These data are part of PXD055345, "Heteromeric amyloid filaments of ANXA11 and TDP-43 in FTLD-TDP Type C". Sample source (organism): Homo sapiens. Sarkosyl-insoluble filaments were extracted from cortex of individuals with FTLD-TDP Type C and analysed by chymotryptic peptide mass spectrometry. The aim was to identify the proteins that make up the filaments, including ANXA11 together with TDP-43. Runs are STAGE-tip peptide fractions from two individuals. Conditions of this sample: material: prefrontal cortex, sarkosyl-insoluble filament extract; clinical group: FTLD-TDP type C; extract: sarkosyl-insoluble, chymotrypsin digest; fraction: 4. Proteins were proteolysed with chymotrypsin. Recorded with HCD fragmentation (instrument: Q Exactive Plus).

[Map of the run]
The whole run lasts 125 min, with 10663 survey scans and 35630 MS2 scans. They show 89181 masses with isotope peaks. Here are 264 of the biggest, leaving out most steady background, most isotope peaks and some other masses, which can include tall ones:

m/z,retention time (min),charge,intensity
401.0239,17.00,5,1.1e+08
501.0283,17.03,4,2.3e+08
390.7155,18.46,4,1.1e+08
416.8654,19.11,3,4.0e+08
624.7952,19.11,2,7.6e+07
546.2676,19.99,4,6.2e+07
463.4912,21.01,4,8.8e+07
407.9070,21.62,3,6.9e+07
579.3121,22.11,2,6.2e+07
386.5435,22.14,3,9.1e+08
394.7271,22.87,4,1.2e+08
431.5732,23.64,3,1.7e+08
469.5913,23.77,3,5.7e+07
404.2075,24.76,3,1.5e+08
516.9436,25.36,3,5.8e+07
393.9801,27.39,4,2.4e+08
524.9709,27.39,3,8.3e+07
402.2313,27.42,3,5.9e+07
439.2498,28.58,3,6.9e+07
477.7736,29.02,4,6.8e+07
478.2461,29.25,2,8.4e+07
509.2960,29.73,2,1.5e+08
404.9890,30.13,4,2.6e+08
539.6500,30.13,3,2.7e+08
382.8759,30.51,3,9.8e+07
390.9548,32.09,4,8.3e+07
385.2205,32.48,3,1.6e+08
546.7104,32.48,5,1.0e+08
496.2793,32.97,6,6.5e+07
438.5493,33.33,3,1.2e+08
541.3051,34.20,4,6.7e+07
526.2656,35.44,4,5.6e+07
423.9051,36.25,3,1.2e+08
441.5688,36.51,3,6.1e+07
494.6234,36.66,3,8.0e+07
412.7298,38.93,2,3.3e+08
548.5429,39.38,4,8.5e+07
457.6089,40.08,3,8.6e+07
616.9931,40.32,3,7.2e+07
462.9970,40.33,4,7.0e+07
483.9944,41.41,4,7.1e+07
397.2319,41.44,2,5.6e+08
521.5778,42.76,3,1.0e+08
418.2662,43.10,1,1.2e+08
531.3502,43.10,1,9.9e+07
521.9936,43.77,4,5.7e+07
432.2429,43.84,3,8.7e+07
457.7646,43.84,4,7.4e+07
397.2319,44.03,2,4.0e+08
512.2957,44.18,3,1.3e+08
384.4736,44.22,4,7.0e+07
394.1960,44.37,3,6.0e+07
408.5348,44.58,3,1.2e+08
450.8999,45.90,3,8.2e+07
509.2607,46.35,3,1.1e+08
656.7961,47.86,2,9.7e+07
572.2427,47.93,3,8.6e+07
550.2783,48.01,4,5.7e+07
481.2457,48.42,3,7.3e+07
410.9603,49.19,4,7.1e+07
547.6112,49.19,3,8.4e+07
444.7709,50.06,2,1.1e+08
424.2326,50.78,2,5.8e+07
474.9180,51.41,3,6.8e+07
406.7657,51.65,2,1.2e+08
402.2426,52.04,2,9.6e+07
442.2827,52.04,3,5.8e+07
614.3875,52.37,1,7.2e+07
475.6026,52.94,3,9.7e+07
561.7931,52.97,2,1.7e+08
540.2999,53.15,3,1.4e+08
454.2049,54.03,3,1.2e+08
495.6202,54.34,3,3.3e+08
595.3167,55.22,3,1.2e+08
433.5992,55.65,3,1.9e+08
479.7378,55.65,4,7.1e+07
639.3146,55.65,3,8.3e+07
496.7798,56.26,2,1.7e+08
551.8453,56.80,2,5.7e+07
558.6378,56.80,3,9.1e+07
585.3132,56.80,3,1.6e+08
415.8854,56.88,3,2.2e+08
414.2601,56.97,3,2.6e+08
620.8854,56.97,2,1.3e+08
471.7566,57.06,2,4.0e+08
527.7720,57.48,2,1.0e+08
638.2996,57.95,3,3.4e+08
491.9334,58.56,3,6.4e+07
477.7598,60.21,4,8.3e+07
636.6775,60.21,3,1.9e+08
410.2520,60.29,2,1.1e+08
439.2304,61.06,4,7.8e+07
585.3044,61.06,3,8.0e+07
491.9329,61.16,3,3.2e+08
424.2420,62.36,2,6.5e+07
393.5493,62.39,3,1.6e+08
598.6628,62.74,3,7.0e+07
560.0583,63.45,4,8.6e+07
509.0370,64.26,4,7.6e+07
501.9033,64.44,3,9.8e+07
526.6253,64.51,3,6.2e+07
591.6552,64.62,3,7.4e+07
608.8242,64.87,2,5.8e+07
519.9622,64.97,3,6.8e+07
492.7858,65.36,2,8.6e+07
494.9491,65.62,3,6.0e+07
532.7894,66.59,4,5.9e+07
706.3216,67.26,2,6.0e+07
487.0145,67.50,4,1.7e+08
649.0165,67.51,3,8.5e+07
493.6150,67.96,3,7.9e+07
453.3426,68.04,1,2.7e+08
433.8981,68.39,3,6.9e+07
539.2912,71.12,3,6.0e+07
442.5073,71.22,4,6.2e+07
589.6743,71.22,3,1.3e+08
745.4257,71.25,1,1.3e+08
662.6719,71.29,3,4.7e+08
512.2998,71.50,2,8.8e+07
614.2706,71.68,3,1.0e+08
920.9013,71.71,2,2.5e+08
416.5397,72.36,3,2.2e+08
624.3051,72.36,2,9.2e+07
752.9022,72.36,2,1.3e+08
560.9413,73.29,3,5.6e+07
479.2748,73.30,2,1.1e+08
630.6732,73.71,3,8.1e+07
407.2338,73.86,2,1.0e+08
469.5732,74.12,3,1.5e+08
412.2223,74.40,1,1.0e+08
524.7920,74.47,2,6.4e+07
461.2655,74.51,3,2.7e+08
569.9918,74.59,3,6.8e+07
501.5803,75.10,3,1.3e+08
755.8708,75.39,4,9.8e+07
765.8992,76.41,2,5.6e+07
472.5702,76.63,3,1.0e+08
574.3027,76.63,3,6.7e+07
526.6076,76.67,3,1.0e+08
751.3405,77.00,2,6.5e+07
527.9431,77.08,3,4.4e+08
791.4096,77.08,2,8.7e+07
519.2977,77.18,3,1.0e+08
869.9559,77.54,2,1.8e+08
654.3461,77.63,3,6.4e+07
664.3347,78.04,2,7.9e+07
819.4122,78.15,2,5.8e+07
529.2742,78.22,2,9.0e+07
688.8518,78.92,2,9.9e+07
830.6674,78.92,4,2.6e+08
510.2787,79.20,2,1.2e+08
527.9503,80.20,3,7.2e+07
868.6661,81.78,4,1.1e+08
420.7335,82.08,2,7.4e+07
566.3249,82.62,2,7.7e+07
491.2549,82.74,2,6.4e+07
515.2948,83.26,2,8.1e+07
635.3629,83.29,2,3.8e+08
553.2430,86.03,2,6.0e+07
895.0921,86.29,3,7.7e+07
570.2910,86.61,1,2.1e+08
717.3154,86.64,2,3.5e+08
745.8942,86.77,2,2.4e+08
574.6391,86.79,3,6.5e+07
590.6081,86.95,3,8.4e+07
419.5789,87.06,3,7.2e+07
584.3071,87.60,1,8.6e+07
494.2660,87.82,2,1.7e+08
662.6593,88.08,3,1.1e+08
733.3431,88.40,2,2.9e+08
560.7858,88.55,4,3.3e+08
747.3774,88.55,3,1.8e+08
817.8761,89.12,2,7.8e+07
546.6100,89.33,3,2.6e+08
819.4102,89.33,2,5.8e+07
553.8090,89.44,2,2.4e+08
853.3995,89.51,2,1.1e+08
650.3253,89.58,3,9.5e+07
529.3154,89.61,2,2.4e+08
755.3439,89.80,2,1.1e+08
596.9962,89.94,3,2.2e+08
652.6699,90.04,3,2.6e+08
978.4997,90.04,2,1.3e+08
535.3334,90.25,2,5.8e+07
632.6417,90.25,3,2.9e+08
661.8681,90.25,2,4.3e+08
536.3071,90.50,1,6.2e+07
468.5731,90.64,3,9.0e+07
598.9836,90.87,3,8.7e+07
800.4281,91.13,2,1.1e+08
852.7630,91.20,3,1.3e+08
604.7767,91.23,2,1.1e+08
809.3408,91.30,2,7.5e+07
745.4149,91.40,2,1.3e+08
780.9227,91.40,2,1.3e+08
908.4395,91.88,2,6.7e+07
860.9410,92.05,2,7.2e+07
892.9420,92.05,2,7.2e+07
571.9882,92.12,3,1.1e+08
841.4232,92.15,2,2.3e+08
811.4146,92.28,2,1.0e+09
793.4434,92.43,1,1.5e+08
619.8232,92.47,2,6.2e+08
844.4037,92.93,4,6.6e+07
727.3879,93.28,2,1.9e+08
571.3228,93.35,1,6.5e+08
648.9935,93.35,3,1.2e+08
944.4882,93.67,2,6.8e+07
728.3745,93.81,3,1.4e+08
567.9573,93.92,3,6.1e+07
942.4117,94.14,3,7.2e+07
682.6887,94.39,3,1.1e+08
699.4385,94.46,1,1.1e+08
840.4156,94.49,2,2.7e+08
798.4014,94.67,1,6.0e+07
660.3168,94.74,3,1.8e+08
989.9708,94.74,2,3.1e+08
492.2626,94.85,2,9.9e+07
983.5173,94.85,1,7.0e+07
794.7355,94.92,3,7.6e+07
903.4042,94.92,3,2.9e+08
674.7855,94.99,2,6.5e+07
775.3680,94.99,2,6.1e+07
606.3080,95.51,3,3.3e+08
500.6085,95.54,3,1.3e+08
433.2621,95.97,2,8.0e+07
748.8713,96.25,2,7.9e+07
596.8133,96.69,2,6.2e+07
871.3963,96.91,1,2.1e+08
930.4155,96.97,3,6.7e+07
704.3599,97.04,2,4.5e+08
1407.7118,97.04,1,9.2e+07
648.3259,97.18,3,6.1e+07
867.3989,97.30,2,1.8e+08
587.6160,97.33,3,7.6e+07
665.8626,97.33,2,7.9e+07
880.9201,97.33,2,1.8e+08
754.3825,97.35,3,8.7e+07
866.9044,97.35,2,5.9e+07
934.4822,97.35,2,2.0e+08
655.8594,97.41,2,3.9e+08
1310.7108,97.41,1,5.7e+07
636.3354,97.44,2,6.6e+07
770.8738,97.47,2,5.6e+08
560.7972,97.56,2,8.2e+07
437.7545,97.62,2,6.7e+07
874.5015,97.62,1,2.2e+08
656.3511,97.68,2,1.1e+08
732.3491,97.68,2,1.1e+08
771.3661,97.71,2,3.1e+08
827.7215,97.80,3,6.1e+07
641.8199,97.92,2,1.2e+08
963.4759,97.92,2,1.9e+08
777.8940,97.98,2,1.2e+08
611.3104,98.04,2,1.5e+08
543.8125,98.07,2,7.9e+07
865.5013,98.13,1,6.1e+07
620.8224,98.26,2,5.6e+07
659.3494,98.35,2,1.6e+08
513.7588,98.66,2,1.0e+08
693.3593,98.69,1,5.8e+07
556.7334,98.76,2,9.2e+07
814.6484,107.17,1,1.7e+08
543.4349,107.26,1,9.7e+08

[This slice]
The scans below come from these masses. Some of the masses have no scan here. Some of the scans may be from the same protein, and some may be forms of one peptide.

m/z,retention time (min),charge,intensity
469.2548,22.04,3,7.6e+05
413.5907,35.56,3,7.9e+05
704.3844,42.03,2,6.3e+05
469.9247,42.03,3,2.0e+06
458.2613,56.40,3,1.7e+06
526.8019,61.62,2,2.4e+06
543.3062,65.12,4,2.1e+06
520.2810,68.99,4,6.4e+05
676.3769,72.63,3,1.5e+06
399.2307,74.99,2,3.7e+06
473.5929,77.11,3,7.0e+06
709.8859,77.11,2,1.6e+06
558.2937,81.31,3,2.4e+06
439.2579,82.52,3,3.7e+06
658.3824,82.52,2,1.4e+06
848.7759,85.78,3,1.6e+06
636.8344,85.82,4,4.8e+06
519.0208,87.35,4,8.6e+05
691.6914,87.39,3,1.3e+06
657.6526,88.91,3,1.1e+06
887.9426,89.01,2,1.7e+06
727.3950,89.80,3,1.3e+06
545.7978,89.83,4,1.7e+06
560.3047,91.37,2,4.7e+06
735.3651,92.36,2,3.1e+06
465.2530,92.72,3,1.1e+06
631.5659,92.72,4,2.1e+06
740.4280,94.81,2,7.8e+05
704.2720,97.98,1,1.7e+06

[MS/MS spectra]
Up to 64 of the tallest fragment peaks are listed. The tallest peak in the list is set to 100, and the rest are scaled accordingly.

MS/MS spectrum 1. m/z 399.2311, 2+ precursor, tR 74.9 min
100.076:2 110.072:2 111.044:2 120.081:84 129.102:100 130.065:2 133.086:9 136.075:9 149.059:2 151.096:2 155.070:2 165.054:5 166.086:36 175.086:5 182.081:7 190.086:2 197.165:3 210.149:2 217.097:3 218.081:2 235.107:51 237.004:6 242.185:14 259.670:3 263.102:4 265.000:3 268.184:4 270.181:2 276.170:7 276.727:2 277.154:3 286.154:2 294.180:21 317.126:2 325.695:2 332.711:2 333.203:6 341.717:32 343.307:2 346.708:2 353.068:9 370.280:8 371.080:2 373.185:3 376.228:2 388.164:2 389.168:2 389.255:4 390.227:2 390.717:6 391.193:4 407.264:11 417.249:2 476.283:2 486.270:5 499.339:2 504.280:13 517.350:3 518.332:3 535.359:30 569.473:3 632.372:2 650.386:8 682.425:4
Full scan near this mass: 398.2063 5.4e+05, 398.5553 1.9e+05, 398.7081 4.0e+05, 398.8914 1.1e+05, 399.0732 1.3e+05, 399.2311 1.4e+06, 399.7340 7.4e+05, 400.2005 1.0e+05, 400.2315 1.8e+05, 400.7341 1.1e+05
Peaks accounted for:
- imm(F), 120.081
- y1, 166.086
- b2-H2O, 217.097
- b2, 235.107
- LK internal, 242.185
- VGL internal, 270.181
- y2-H2O, 276.170
- y2-NH3, 277.154
- y2, 294.180
- y6++, 325.695
- b4-H2O, 373.185
- y3-H2O, 389.255
- p-H2O++, 390.227
- p-NH3++, 390.717
- b4, 391.193
- y3, 407.264
- a5, 476.283
- b5-H2O, 486.270
- b5, 504.280
- b6, 632.372
- y6, 650.386
Peptide: FSVGLKF, secure
Source protein: Serum paraoxonase/arylesterase 2 (PON2, Q15165)

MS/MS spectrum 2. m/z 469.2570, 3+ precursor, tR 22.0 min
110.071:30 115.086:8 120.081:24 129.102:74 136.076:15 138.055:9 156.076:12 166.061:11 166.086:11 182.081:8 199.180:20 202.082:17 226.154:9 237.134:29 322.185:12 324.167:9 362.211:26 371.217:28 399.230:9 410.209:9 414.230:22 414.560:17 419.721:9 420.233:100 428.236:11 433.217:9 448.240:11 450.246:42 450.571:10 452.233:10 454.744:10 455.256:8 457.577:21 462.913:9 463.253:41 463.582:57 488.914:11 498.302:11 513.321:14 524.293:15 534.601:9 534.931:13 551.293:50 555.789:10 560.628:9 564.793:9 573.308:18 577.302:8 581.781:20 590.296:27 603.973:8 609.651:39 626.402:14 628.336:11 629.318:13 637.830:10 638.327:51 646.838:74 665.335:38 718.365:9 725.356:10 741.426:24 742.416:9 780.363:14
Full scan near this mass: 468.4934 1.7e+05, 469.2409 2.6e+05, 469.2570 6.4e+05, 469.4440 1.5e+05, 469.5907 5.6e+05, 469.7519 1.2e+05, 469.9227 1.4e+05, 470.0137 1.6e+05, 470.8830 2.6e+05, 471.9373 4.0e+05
Peaks accounted for:
- imm(F), 120.081
- y1, 166.086
- a2, 199.180
- y2, 322.185
- y5-H2O++, 324.167
- b6-H2O++, 362.211
- b6++, 371.217
- b7-NH3++, 419.721
- b7++, 428.236
- y3-NH3, 433.217
- y3, 450.246
- p-H2O+++, 463.253
- p-NH3+++, 463.582
- b4, 498.302
- y4, 551.293
- y9-NH3++, 581.781
- y9++, 590.296
- b5, 626.402
- y10-H2O++, 637.830
- y10-NH3++, 638.327
- y10++, 646.838
- y5, 665.335
- b6, 741.426
- y6, 780.363
Peptide: ILRDKDNTQRF, secure
Source protein: Plectin (PLEC, Q15149)

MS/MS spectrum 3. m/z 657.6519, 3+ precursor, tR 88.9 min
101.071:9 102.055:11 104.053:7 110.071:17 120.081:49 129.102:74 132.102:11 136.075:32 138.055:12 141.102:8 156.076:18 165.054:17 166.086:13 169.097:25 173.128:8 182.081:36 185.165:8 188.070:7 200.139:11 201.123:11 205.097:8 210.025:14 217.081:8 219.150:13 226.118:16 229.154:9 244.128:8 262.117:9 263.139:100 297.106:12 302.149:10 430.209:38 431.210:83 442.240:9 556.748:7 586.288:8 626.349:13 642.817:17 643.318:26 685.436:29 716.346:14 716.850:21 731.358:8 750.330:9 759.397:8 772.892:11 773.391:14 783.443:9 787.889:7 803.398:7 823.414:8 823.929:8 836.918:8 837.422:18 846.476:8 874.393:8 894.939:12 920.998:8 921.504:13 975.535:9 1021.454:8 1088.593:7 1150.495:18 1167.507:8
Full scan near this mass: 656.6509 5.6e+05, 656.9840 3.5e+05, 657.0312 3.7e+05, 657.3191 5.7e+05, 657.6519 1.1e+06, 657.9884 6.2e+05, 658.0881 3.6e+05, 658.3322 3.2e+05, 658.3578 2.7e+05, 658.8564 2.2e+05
Peaks accounted for:
- imm(E), 102.055
- imm(F), 120.081
- y1, 166.086
- b2, 217.081
- y2, 263.139
- ARDV internal, 442.240
- b8, 874.393
- b9, 1021.454
- b10, 1150.495
Peptide: TDSEARDVFEKATVSAPF at M+1, probable
Source protein: Plectin (PLEC, Q15149)

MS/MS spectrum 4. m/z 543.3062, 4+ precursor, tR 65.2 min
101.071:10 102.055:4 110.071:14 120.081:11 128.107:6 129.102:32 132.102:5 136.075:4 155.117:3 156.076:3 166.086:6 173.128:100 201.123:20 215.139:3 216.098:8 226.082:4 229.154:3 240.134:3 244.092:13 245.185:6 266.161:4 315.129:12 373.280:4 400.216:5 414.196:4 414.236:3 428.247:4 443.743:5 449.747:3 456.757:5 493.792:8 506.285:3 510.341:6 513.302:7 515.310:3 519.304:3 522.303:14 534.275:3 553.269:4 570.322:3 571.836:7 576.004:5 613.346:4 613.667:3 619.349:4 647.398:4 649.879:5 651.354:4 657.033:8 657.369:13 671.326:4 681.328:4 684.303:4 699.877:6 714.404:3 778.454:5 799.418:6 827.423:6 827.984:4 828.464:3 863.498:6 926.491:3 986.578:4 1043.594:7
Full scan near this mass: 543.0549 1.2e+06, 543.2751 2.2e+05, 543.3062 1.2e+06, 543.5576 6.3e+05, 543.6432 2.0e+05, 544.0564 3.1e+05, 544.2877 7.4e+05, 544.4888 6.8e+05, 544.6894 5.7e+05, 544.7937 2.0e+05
Peaks accounted for:
- imm(E), 102.055
- imm(H), 110.071
- y1, 132.102
- a2, 173.128
- b2, 201.123
- NE-CO internal, 216.098
- NE-H2O internal, 226.082
- NE internal, 244.092
- y2, 245.185
- HK internal, 266.161
- NEA internal, 315.129
- y3, 373.280
- VNEA internal, 414.196
- VKEG internal, 414.236
- EAVK internal, 428.247
- y8++, 493.792
- y4, 510.341
- y9-H2O++, 513.302
- y14+++, 519.304
- y9++, 522.303
- y10++, 571.836
- y16+++, 576.004
- y5, 647.398
- y12++, 649.879
- y18+++, 657.033
- y18+++ isotope, 657.369
- y13++, 714.404
- y14++, 778.454
- y15++, 827.984
- y16++, 863.498
- y8, 986.578
- y9, 1043.594
Peptide: TVNEAVKEGVVGPELHHKLL at M+1, secure
Source protein: Plectin (PLEC, Q15149)

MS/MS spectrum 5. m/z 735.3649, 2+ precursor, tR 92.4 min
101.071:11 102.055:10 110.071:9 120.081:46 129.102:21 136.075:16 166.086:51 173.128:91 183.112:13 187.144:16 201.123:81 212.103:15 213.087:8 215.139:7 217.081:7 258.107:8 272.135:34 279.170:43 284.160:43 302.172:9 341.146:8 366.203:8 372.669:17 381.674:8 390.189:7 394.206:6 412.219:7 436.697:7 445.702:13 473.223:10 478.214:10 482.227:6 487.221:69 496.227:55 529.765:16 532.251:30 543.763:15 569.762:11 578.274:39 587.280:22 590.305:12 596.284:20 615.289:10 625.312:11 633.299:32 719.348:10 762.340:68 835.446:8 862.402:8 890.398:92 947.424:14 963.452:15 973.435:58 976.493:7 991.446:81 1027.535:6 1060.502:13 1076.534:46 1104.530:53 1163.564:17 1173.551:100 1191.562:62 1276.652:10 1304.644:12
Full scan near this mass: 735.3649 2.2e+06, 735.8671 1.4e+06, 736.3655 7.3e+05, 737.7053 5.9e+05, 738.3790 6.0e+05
Peaks accounted for:
- imm(Q), 101.071
- imm(E), 102.055
- imm(F), 120.081
- imm(Y), 136.075
- y1, 166.086
- IS-CO internal, 173.128
- IS-H2O internal, 183.112
- TI-CO internal, 187.144
- IS internal, 201.123
- DP internal, 213.087
- TI internal, 215.139
- EQ internal, 258.107
- b2, 272.135
- y2, 279.170
- TIS-H2O internal, 284.160
- TIS internal, 302.172
- y3, 366.203
- b6-H2O++, 372.669
- b6++, 381.674
- b7-H2O++, 436.697
- b7++, 445.702
- b8-H2O++, 487.221
- b8++, 496.227
- b4, 532.251
- b9-H2O++, 543.763
- b10-H2O++, 587.280
- b10++, 596.284
- b5-H2O, 615.289
- b5, 633.299
- b6, 762.340
- a7, 862.402
- b7, 890.398
- a8, 963.452
- b8-H2O, 973.435
- b8, 991.446
- a9, 1076.534
- b9, 1104.530
- a10, 1163.564
- b10-H2O, 1173.551
- b10, 1191.562
- a11, 1276.652
- b11, 1304.644
Peptide: RDPYTEQTISLF, secure
Source protein: Plectin (PLEC, Q15149)

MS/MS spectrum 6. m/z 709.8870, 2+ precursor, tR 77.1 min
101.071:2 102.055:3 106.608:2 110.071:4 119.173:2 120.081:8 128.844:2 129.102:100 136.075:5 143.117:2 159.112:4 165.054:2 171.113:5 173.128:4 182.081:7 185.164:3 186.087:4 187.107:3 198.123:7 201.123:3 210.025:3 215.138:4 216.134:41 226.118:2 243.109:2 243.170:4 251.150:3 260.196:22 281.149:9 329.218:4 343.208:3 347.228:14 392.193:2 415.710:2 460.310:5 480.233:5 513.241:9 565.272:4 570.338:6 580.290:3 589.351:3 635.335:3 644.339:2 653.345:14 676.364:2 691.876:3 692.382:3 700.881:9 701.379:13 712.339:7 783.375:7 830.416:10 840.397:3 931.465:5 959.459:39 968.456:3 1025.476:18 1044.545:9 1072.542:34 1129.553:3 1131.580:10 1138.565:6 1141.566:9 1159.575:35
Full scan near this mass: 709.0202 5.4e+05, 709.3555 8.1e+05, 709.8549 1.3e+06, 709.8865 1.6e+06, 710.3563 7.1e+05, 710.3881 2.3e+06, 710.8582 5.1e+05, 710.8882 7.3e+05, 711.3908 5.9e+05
Peaks accounted for:
- imm(Q), 101.071
- imm(E), 102.055
- a2, 159.112
- LS-CO internal, 173.128
- b2, 187.107
- SK-H2O internal, 198.123
- LS internal, 201.123
- SK internal, 216.134
- y2-NH3, 243.170
- y2, 260.196
- y3-H2O, 329.218
- b3, 343.208
- y3, 347.228
- b7++, 415.710
- y4, 460.310
- b8++, 480.233
- b5, 570.338
- b10++, 580.290
- y5, 589.351
- b11-H2O++, 635.335
- b11++, 644.339
- p-H2O++, 700.881
- b6, 701.379
- b7, 830.416
- a8, 931.465
- b8, 959.459
- a9, 1044.545
- b9, 1072.542
- a10, 1131.580
- b10-H2O, 1141.566
- b10, 1159.575
Peptide: SVRVQMEELSKL, secure
Source protein: Plectin (PLEC, Q15149)

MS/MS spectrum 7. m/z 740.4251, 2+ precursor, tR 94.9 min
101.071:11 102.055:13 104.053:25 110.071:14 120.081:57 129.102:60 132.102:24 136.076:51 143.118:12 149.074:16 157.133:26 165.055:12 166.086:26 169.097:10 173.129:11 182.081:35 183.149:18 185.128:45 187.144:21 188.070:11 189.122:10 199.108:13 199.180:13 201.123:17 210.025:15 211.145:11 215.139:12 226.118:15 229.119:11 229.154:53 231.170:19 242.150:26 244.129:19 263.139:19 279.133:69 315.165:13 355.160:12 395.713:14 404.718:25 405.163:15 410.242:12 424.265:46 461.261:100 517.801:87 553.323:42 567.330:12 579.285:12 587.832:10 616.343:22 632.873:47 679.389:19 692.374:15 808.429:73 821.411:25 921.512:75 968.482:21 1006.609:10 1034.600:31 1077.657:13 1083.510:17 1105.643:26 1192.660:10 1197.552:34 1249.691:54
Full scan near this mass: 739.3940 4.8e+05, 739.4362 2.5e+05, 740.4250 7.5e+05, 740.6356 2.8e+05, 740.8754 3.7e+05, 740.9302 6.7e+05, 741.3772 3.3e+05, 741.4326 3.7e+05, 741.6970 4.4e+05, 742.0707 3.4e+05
Peaks accounted for:
- imm(E), 102.055
- y1, 132.102
- SGV-H2O internal, 226.118
- y2, 231.170
- SGV internal, 244.129
- ASGV internal, 315.165
- b8-H2O++, 395.713
- b8++, 404.718
- b4, 424.265
- b9++, 461.261
- b10++, 517.801
- b11++, 553.323
- b12-H2O++, 587.832
- b13-H2O++, 616.343
- b7, 679.389
- b8, 808.429
- b9, 921.512
- a10, 1006.609
- b10, 1034.600
- b11, 1105.643
- b12, 1192.660
- b13, 1249.691
Peptide: RAPVPASELLASGVL, probable
Source protein: Plectin (PLEC, Q15149)

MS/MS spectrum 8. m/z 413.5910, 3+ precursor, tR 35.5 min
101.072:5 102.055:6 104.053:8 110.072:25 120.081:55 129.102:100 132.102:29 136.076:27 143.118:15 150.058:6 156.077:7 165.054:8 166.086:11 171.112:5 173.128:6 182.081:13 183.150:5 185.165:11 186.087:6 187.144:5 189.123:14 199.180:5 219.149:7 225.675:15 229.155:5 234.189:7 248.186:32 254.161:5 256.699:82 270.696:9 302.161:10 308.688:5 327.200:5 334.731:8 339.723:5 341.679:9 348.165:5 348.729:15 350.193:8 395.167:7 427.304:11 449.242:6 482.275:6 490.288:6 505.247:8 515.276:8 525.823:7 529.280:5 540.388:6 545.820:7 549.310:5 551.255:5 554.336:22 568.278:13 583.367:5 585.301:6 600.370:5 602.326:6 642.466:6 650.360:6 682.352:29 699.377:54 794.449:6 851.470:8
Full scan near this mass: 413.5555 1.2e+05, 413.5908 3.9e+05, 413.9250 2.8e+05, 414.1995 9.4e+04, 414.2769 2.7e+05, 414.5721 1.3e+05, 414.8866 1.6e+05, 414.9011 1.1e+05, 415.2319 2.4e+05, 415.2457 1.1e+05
Peaks accounted for:
- imm(Q), 101.072
- imm(E), 102.055
- b2++, 129.102
- y1, 132.102
- y2-H2O, 171.112
- y2, 189.123
- b5++, 270.696
- y6-NH3++, 341.679
- y6++, 350.193
- b4, 427.304
- b9++, 525.823
- b5, 540.388
- b10-NH3++, 545.820
- b10++, 554.336
- y5-NH3, 585.301
- y5, 602.326
- y6-NH3, 682.352
- y6, 699.377
- y7-H2O, 794.449
Peptide: KKGLIPREQGL, probable
Source protein: Plectin (PLEC, Q15149)

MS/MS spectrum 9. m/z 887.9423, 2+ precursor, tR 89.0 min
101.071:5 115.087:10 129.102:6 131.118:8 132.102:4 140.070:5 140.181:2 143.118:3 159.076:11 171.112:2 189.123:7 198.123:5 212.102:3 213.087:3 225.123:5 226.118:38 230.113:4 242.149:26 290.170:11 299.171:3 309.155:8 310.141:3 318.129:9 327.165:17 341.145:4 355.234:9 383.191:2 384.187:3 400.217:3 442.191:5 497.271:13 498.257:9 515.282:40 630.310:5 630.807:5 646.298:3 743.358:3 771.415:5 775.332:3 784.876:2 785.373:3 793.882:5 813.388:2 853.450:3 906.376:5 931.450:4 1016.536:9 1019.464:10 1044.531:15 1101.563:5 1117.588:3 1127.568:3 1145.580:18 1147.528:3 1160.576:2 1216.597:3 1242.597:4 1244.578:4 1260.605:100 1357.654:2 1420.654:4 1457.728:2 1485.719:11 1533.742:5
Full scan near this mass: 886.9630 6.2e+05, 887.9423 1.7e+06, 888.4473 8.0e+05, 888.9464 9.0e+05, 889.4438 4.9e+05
Peaks accounted for:
- imm(Q), 101.071
- y1, 132.102
- TG internal, 159.076
- y2-H2O, 171.112
- y2, 189.123
- PQ-CO internal, 198.123
- QT-H2O internal, 212.102
- DP internal, 213.087
- b2-NH3, 225.123
- PQ internal, 226.118
- QT internal, 230.113
- b2, 242.149
- y3, 290.170
- PQT-H2O internal, 309.155
- PQT internal, 327.165
- DPQ internal, 341.145
- b3, 355.234
- PQTG internal, 384.187
- y4-H2O, 400.217
- TDPQ internal, 442.191
- y5-H2O, 497.271
- y5-NH3, 498.257
- y5, 515.282
- y6, 630.310
- b10++, 630.807
- b12++, 743.358
- b6, 771.415
- b13-H2O++, 784.876
- b13-NH3++, 785.373
- b13++, 793.882
- b14-H2O++, 813.388
- b7, 931.450
- a8, 1016.536
- b8, 1044.531
- a9, 1117.588
- b9-H2O, 1127.568
- b9, 1145.580
- y10, 1160.576
- b10-H2O, 1242.597
- b10, 1260.605
- b11, 1357.654
- y12, 1420.654
- a12, 1457.728
- b12, 1485.719
- y13, 1533.742
Peptide: LQLMERC[+57.0215]ITDPQTGL, secure
Source protein: Plectin (PLEC, Q15149)

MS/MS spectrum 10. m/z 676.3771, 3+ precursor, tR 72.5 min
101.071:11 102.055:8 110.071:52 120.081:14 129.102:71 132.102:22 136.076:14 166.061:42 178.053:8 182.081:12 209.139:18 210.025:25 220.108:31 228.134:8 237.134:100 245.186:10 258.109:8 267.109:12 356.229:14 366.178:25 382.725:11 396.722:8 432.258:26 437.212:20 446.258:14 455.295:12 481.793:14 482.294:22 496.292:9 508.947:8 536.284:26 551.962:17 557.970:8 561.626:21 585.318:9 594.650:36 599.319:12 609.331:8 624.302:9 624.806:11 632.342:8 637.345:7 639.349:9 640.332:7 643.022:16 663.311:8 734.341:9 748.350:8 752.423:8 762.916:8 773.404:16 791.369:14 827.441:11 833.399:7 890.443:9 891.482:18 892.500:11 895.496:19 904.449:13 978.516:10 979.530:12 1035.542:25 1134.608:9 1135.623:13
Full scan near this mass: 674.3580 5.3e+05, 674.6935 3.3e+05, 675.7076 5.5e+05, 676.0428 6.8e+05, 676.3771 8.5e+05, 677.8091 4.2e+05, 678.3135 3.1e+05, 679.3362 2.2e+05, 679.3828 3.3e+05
Peaks accounted for:
- imm(Q), 101.071
- imm(E), 102.055
- imm(H), 110.071
- y1, 132.102
- a2, 209.139
- AGV internal, 228.134
- b2, 237.134
- y2, 245.186
- VKAG internal, 356.229
- b3, 366.178
- b8++, 396.722
- b4, 437.212
- b9++, 446.258
- b5, 536.284
- b13++, 637.345
- y5, 639.349
- PELHEQ internal, 734.341
- y6, 752.423
- y8, 978.516
- y9, 1035.542
- y10, 1134.608
Peptide: VHEAVKAGVVGPELHEQLL at M+2, secure
Source protein: Plectin (PLEC, Q15149)

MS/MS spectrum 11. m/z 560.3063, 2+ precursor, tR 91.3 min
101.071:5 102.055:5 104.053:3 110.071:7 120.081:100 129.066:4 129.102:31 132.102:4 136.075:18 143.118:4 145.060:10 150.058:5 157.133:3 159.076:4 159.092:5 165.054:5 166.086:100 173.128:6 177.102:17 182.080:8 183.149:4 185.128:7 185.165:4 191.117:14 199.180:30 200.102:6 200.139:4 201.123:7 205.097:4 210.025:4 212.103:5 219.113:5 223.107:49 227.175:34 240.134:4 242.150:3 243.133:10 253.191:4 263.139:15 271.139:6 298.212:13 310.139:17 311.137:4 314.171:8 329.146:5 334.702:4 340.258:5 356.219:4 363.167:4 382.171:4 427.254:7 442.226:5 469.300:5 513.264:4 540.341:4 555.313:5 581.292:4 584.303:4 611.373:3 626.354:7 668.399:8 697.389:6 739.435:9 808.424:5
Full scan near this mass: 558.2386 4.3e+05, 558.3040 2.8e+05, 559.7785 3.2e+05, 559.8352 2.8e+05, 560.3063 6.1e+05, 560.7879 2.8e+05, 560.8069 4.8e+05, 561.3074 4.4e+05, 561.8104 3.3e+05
Peaks accounted for:
- imm(Q), 101.071
- imm(E), 102.055
- imm(F), 120.081
- SG internal, 145.060
- AS internal, 159.076
- y1, 166.086
- a2, 199.180
- AQ internal, 200.102
- y2-H2O, 205.097
- y2, 223.107
- b2, 227.175
- LE internal, 243.133
- AQA internal, 271.139
- y3, 310.139
- EAQ-H2O internal, 311.137
- LEA internal, 314.171
- EAQ internal, 329.146
- b3, 340.258
- LLE internal, 356.219
- y4-H2O, 363.167
- LLEA internal, 427.254
- LEAQ internal, 442.226
- b4, 469.300
- b5, 540.341
- b6, 668.399
- b7, 739.435
Peptide: ILLEAQAASGF, secure
Source protein: Plectin (PLEC, Q15149)

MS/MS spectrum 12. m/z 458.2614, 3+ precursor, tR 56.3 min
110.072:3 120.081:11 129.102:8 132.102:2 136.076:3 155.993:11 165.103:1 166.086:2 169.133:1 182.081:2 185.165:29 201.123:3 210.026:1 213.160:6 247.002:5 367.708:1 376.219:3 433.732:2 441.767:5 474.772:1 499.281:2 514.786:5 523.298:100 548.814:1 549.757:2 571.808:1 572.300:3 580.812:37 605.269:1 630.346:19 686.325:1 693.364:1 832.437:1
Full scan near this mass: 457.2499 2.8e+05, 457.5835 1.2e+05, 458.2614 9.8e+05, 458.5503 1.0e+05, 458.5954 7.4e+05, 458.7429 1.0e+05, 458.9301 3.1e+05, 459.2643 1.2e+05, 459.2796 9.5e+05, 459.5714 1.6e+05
Peaks accounted for:
- imm(Y), 136.076
- y1, 182.081
- a2, 185.165
- b2, 213.160
- y7++, 474.772
- y8-NH3++, 514.786
- y8++, 523.298
- y9-H2O++, 571.808
- y9-NH3++, 572.300
- y9++, 580.812
- y10++, 630.346
- y5, 693.364
- y6-NH3, 832.437
Peptide: LVDPVRNQRLY, secure
Source protein: Plectin (PLEC, Q15149)

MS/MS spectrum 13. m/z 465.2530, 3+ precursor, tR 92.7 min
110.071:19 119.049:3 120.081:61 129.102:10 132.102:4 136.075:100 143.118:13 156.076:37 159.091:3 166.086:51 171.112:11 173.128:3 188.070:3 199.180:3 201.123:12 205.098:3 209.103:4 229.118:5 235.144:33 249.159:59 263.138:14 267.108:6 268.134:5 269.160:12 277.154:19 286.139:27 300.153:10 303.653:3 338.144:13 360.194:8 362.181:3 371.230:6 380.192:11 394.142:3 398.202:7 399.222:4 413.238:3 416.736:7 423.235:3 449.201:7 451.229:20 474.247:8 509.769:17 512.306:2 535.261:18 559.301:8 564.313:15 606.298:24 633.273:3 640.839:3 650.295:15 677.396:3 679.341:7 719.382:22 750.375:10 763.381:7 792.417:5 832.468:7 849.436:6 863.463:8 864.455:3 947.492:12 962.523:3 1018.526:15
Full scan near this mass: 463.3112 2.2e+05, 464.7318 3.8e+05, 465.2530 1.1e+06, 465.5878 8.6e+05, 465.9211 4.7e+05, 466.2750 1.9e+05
Peaks accounted for:
- imm(H), 110.071
- imm(Y), 136.075
- VA-CO internal, 143.118
- y1, 156.076
- VA internal, 171.112
- DI-CO internal, 201.123
- AH internal, 209.103
- DI internal, 229.118
- YV-CO internal, 235.144
- a2, 249.159
- YV internal, 263.138
- HE internal, 267.108
- y4++, 268.134
- y2, 269.160
- b2, 277.154
- VAD internal, 286.139
- ADI internal, 300.153
- y5++, 303.653
- AHE internal, 338.144
- y6++, 360.194
- y3-H2O, 380.192
- y3, 398.202
- VADI internal, 399.222
- ADIL internal, 413.238
- y7++, 416.736
- YVAD internal, 449.201
- LAHE internal, 451.229
- y8++, 474.247
- y9++, 509.769
- y4, 535.261
- y10++, 559.301
- y5, 606.298
- y11++, 640.839
- y6, 719.382
- y7, 832.468
- y8, 947.492
- y9, 1018.526
Peptide: IYVADILAHEIH, secure
Source protein: Serum paraoxonase/arylesterase 2 (PON2, Q15165)

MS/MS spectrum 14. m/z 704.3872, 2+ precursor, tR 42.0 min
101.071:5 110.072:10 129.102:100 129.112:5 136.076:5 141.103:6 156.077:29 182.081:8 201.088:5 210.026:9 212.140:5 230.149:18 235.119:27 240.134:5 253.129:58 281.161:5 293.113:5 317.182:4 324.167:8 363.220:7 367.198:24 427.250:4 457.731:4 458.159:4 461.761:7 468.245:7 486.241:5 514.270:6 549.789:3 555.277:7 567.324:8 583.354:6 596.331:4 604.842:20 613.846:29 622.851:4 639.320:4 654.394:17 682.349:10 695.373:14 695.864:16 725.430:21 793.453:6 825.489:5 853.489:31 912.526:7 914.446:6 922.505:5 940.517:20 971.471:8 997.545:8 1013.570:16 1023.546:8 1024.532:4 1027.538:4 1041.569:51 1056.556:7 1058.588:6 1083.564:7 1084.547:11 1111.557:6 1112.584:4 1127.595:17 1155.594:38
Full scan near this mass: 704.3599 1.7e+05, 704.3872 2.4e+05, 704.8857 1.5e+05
Peaks accounted for:
- imm(Q), 101.071
- a1, 129.112
- imm(Y), 136.076
- y1, 182.081
- STK internal, 317.182
- b7++, 363.220
- y3, 367.198
- b8++, 427.250
- b9-H2O++, 461.761
- y4, 468.245
- y5, 555.277
- b5, 583.354
- b12-H2O++, 604.842
- b12++, 613.846
- b6, 654.394
- p-H2O++, 695.373
- p-NH3++, 695.864
- b7, 725.430
- a8, 825.489
- b8, 853.489
- a9, 912.526
- b9-H2O, 922.505
- b9, 940.517
- a10, 1013.570
- b10, 1041.569
Peptide: RLLEAAAQSTKGY, probable
Source protein: Plectin (PLEC, Q15149)

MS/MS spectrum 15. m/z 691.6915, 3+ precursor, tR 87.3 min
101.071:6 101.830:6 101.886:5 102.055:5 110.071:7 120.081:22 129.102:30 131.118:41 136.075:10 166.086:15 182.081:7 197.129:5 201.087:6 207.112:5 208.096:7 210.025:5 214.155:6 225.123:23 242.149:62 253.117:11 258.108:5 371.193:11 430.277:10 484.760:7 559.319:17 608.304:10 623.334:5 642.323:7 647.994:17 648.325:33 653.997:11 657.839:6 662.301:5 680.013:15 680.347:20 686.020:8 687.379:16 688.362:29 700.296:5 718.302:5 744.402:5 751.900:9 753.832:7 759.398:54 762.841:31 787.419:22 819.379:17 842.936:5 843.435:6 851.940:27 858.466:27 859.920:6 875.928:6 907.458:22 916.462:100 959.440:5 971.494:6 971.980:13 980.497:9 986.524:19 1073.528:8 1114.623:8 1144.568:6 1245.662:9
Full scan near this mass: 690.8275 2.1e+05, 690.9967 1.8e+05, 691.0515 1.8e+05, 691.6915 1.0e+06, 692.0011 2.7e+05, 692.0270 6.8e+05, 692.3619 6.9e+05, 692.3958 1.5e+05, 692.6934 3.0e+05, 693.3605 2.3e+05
Peaks accounted for:
- imm(Q), 101.071
- imm(E), 102.055
- EA internal, 201.087
- a2, 214.155
- b2-NH3, 225.123
- b2, 242.149
- QE internal, 258.108
- b3, 371.193
- y4, 430.277
- y9-H2O++, 484.760
- y5, 559.319
- b10++, 608.304
- y11++, 623.334
- y17+++, 653.997
- b11++, 657.839
- p-NH3+++, 686.020
- y12++, 687.379
- y6, 688.362
- y13++, 751.900
- y7, 759.398
- y14++, 787.419
- y15-H2O++, 842.936
- y15-NH3++, 843.435
- y15++, 851.940
- y8, 858.466
- y16-H2O++, 907.458
- y16++, 916.462
- b8, 959.440
- b17++, 971.494
- y17-NH3++, 971.980
- y17++, 980.497
- y9, 986.524
- y10, 1114.623
- y11, 1245.662
Peptide: LQEEAEKMKQVAEEAARL, secure
Source protein: Plectin (PLEC, Q15149)

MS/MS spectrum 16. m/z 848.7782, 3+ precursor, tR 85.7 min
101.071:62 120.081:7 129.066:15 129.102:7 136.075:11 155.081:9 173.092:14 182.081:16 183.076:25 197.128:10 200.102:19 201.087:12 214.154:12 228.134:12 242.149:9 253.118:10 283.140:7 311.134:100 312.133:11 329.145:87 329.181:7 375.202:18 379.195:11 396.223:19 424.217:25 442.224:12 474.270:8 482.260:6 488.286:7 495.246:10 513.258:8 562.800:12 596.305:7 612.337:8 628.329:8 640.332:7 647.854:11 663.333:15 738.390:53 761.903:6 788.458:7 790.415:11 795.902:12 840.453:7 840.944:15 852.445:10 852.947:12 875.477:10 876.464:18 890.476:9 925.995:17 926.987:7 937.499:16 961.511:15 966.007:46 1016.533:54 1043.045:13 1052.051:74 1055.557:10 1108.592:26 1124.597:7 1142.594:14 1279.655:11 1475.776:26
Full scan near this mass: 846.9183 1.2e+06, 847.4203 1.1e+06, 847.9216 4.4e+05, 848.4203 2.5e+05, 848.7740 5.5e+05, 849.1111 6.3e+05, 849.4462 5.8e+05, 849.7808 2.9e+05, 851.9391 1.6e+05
Peaks accounted for:
- imm(Q), 101.071
- imm(Y), 136.075
- a2, 173.092
- y1, 182.081
- b2-H2O, 183.076
- PV internal, 197.128
- AQ internal, 200.102
- b2, 201.087
- QI-CO internal, 214.154
- GGI internal, 228.134
- QI internal, 242.149
- y2, 253.118
- b3-H2O, 311.134
- b3, 329.145
- TGGI internal, 329.181
- b4-H2O, 424.217
- b4, 442.224
- PVDVA internal, 482.260
- y10-H2O++, 562.800
- b6-H2O, 596.305
- y11++, 640.332
- y6, 663.333
- y13++, 738.390
- y14++, 795.902
- y15++, 852.445
- y15++ isotope, 852.947
- y17++, 937.499
- y18++, 966.007
- y19++, 1016.533
- y20-H2O++, 1043.045
- y20++, 1052.051
- y9, 1055.557
- y21++, 1108.592
- y10, 1142.594
- y11, 1279.655
- y13, 1475.776
Peptide: EAQIATGGIIDPVHSHRVPVDVAY, secure
Source protein: Plectin (PLEC, Q15149) (or a close relative)

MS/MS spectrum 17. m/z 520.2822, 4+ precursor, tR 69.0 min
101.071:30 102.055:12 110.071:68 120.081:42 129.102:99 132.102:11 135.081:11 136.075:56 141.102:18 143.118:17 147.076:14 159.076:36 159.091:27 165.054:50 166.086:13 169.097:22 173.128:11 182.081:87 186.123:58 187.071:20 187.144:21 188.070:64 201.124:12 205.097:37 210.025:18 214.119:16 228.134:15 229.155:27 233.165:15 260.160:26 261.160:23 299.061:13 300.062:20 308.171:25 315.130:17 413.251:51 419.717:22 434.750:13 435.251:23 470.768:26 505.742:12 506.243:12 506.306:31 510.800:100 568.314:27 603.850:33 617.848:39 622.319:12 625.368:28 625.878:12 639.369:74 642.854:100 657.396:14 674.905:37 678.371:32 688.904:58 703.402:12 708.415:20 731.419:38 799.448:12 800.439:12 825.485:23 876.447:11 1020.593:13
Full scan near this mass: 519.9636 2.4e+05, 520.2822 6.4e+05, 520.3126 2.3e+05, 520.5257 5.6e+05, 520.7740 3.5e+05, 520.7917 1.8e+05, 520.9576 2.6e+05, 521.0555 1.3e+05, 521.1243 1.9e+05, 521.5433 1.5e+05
Peaks accounted for:
- imm(Q), 101.071
- imm(H), 110.071
- y1, 132.102
- a2, 159.076
- b2, 187.071
- GGI internal, 228.134
- y2, 229.155
- b3, 315.130
- y9++, 510.800
- y10++, 568.314
- y11++, 617.848
- y6, 708.415
- y14++, 731.419
- y9, 1020.593
Peptide: DAQLSTGGIVDPSKSHRVPL at M+1, probable
Source protein: Plectin (PLEC, Q15149)

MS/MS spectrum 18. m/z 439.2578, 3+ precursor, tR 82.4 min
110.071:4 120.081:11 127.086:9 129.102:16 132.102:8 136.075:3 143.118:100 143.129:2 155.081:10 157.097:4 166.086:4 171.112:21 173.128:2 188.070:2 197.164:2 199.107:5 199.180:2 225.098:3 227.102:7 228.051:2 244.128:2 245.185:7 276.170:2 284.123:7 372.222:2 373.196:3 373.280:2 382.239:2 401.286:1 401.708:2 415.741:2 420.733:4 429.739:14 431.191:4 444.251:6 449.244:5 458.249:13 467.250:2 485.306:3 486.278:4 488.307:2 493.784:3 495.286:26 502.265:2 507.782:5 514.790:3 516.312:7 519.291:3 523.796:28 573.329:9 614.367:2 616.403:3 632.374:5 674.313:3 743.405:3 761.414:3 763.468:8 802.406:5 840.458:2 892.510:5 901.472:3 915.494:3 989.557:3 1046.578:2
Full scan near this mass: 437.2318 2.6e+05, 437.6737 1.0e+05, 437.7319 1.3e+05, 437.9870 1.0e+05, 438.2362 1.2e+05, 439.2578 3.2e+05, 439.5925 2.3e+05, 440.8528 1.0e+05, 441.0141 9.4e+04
Peaks accounted for:
- imm(F), 120.081
- GP-CO internal, 127.086
- VG-CO internal, 129.102
- y1, 132.102
- a2, 143.118
- GP internal, 155.081
- VG internal, 157.097
- b2, 171.112
- PE-CO internal, 199.107
- PE internal, 227.102
- KD internal, 244.128
- y2, 245.185
- FK internal, 276.170
- GPE internal, 284.123
- KDK internal, 372.222
- y3, 373.280
- y6++, 382.239
- GPEF internal, 431.191
- KDKL internal, 485.306
- y8-H2O++, 486.278
- y4, 488.307
- y8++, 495.286
- PEFK internal, 502.265
- y9-H2O++, 514.790
- FKDK internal, 519.291
- y9++, 523.796
- y10++, 573.329
- y5, 616.403
- y6, 763.468
- y7, 892.510
- y8, 989.557
- y9, 1046.578
Peptide: GIVGPEFKDKLL, secure
Source protein: Plectin (PLEC, Q15149)

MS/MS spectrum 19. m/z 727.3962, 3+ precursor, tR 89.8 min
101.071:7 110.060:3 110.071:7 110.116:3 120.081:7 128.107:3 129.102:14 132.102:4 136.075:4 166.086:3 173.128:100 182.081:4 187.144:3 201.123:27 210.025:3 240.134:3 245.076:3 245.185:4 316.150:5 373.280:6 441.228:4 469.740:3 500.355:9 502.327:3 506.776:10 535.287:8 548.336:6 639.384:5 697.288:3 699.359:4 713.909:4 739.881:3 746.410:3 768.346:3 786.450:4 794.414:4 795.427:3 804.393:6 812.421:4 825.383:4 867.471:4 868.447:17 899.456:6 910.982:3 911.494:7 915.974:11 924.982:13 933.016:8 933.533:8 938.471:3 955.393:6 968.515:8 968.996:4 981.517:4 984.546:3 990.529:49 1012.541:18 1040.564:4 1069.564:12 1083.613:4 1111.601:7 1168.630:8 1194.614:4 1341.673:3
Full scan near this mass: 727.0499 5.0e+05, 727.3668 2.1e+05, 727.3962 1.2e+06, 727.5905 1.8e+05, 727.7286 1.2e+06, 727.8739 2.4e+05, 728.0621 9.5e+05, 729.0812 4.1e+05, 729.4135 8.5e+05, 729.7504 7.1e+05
Peaks accounted for:
- imm(H), 110.071
- imm(F), 120.081
- y1, 132.102
- a2, 173.128
- y3++, 187.144
- b2, 201.123
- DE internal, 245.076
- y2, 245.185
- b3, 316.150
- y3, 373.280
- b9-H2O++, 441.228
- y4, 502.327
- b10++, 506.776
- y9++, 535.287
- y5, 639.384
- y6, 786.450
- b9, 899.456
- y17++, 933.016
- y18-H2O++, 981.517
- a10, 984.546
- y18++, 990.529
- b10, 1012.541
- y9, 1069.564
- a11, 1083.613
- b11, 1111.601
- b12, 1168.630
Peptide: TVDEAVRAGLVGPEFHEKLL, secure
Source protein: Plectin (PLEC, Q15149)

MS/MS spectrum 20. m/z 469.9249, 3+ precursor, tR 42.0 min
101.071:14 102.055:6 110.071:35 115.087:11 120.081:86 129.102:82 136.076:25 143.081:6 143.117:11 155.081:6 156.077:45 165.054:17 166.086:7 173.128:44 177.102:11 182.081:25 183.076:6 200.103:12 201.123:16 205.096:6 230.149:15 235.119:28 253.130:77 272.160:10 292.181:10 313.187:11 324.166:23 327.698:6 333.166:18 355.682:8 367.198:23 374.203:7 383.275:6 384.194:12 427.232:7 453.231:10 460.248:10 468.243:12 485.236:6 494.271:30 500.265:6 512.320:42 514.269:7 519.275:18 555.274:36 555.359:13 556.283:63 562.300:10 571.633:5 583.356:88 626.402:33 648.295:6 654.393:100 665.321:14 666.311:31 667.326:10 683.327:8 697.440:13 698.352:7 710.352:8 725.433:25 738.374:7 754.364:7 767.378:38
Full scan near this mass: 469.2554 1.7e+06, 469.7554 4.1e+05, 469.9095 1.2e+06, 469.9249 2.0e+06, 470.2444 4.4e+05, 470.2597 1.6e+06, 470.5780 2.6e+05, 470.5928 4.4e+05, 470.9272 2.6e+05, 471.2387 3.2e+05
Same neutral mass as scan 14, in a different charge state and at about the same time. Recurring here: scan 14's b5, b6, b7, y1, y3, y4 and y5.
Peaks accounted for:
- imm(Q), 101.071
- imm(E), 102.055
- imm(Y), 136.076
- y1, 182.081
- b5++, 292.181
- b6++, 327.698
- y6-H2O++, 333.166
- y3, 367.198
- STKG internal, 374.203
- b3, 383.275
- y4, 468.243
- b4, 512.320
- y5, 555.274
- a5, 555.359
- b5, 583.356
- b6, 654.393
- y6-H2O, 665.321
- y6-NH3, 666.311
- y6, 683.327
- b7, 725.433
- y7, 754.364
Peptide: RLLEAAAQSTKGY, secure
Source protein: Plectin (PLEC, Q15149)

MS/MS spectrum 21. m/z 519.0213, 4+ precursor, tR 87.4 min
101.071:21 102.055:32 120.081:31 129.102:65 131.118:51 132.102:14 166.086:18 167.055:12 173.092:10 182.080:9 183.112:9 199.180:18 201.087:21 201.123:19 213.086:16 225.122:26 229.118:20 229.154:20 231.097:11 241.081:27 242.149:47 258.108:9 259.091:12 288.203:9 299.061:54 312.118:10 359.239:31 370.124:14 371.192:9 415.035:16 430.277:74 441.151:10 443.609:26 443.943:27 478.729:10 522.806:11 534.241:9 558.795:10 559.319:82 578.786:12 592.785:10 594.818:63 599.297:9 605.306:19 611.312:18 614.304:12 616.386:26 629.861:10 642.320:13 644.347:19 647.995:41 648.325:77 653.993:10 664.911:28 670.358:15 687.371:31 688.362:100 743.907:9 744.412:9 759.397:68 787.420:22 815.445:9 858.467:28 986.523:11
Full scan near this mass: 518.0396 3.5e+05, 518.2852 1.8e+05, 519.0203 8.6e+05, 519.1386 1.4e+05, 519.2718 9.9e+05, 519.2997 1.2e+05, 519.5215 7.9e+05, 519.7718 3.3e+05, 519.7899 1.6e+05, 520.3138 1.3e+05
Same neutral mass as scan 15, at another charge and at about the same time. The peaks in common include scan 15's y4, y5, y6, y7, y8, y9, y14++ and y17+++.
Peaks accounted for:
- imm(Q), 101.071
- imm(E), 102.055
- y1, 132.102
- EA-CO internal, 173.092
- EA internal, 201.087
- b2-NH3, 225.122
- EE-CO internal, 231.097
- EE-H2O internal, 241.081
- b2, 242.149
- QE internal, 258.108
- EE internal, 259.091
- y2, 288.203
- y3, 359.239
- b3, 371.192
- y4, 430.277
- y5, 559.319
- b10-H2O++, 599.297
- y16+++, 611.312
- b17+++, 647.995
- b17+++ isotope, 648.325
- y17+++, 653.993
- y6, 688.362
- y7, 759.397
- y14++, 787.420
- y8, 858.467
- y9, 986.523
Peptide: LQEEAEKMKQVAEEAARL, secure
Source protein: Plectin (PLEC, Q15149)

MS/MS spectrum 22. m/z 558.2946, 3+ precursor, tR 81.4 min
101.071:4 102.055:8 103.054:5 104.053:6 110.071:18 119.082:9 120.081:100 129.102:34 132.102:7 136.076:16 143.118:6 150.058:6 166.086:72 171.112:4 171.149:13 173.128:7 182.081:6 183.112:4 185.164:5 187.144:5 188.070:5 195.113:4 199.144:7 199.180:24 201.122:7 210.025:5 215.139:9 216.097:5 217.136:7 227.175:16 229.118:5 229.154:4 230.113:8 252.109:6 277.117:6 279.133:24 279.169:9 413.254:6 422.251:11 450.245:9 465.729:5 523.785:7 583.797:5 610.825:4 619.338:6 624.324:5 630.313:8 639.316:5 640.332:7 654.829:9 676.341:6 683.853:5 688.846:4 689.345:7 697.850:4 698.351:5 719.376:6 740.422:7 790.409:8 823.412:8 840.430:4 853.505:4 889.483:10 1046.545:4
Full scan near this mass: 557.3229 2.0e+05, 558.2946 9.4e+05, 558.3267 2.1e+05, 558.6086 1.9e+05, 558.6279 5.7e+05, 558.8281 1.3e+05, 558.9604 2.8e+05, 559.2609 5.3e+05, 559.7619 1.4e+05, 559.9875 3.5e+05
Peaks accounted for:
- imm(E), 102.055
- imm(H), 110.071
- imm(F), 120.081
- y1, 166.086
- a2, 171.149
- TV-CO internal, 173.128
- TV-H2O internal, 183.112
- b2, 199.144
- TV internal, 201.122
- NT internal, 216.097
- VE internal, 229.118
- NH internal, 252.109
- EF internal, 277.117
- y2, 279.169
- a4, 422.251
- b4, 450.245
- b10++, 583.797
- b11-H2O++, 624.324
- b6, 676.341
- b12-H2O++, 688.846
- b12-NH3++, 689.345
- b12++, 697.850
- b12++ isotope, 698.351
- b7, 823.412
Peptide: VVNHPEFKNTVEIF, secure
Source protein: Serum paraoxonase/arylesterase 2 (PON2, Q15165)

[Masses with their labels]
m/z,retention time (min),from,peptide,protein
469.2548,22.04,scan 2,ILRDKDNTQRF,PLEC
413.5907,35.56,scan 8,KKGLIPREQGL,PLEC
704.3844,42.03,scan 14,RLLEAAAQSTKGY,PLEC
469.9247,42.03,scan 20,RLLEAAAQSTKGY,PLEC
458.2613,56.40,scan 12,LVDPVRNQRLY,PLEC
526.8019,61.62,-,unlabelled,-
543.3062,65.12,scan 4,TVNEAVKEGVVGPELHHKLL at M+1,PLEC
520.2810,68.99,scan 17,DAQLSTGGIVDPSKSHRVPL at M+1,PLEC
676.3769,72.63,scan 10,VHEAVKAGVVGPELHEQLL at M+2,PLEC
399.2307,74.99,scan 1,FSVGLKF,PON2
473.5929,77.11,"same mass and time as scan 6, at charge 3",SVRVQMEELSKL,PLEC
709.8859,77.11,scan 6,SVRVQMEELSKL,PLEC
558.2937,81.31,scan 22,VVNHPEFKNTVEIF,PON2
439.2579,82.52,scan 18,GIVGPEFKDKLL,PLEC
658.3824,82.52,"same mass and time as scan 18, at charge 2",GIVGPEFKDKLL,PLEC
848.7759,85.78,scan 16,EAQIATGGIIDPVHSHRVPVDVAY,PLEC (or a close relative)
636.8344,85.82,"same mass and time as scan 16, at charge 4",EAQIATGGIIDPVHSHRVPVDVAY,PLEC (or a close relative)
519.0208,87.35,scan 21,LQEEAEKMKQVAEEAARL,PLEC
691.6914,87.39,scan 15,LQEEAEKMKQVAEEAARL,PLEC
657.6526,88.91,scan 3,TDSEARDVFEKATVSAPF at M+1,PLEC
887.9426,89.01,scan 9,LQLMERC[+57.0215]ITDPQTGL,PLEC
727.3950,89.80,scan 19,TVDEAVRAGLVGPEFHEKLL,PLEC
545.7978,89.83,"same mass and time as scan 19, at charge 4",TVDEAVRAGLVGPEFHEKLL,PLEC
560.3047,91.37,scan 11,ILLEAQAASGF,PLEC
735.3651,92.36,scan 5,RDPYTEQTISLF,PLEC
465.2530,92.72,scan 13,IYVADILAHEIH,PON2
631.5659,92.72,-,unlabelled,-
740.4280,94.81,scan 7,RAPVPASELLASGVL,PLEC
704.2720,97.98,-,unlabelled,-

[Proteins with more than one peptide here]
- Scans 1, 13 and 22: 3 peptides of Serum paraoxonase/arylesterase 2 (PON2, Q15165). These scans cover residues 65-71, 130-143 and 234-245 of its 354 residues.
- Scans 2, 3, 4, 5, 6, 7, 8, 9, 10, 11, 12, 14, 15, 16, 17, 18, 19, 20 and 21: 17 peptides of Plectin (PLEC, Q15149). These scans cover residues 2369-2380, 2392-2420, 2865-2875, 2886-2905, 3034-3051, 3214-3233, 3258-3268, 3272-3291, 3446-3460, 3535-3564, 3603-3626, 3909-3920, 4131-4142, 4239-4253 and 4599-4611 of its 4684 residues. 1 of the peptides could also come from a close relative.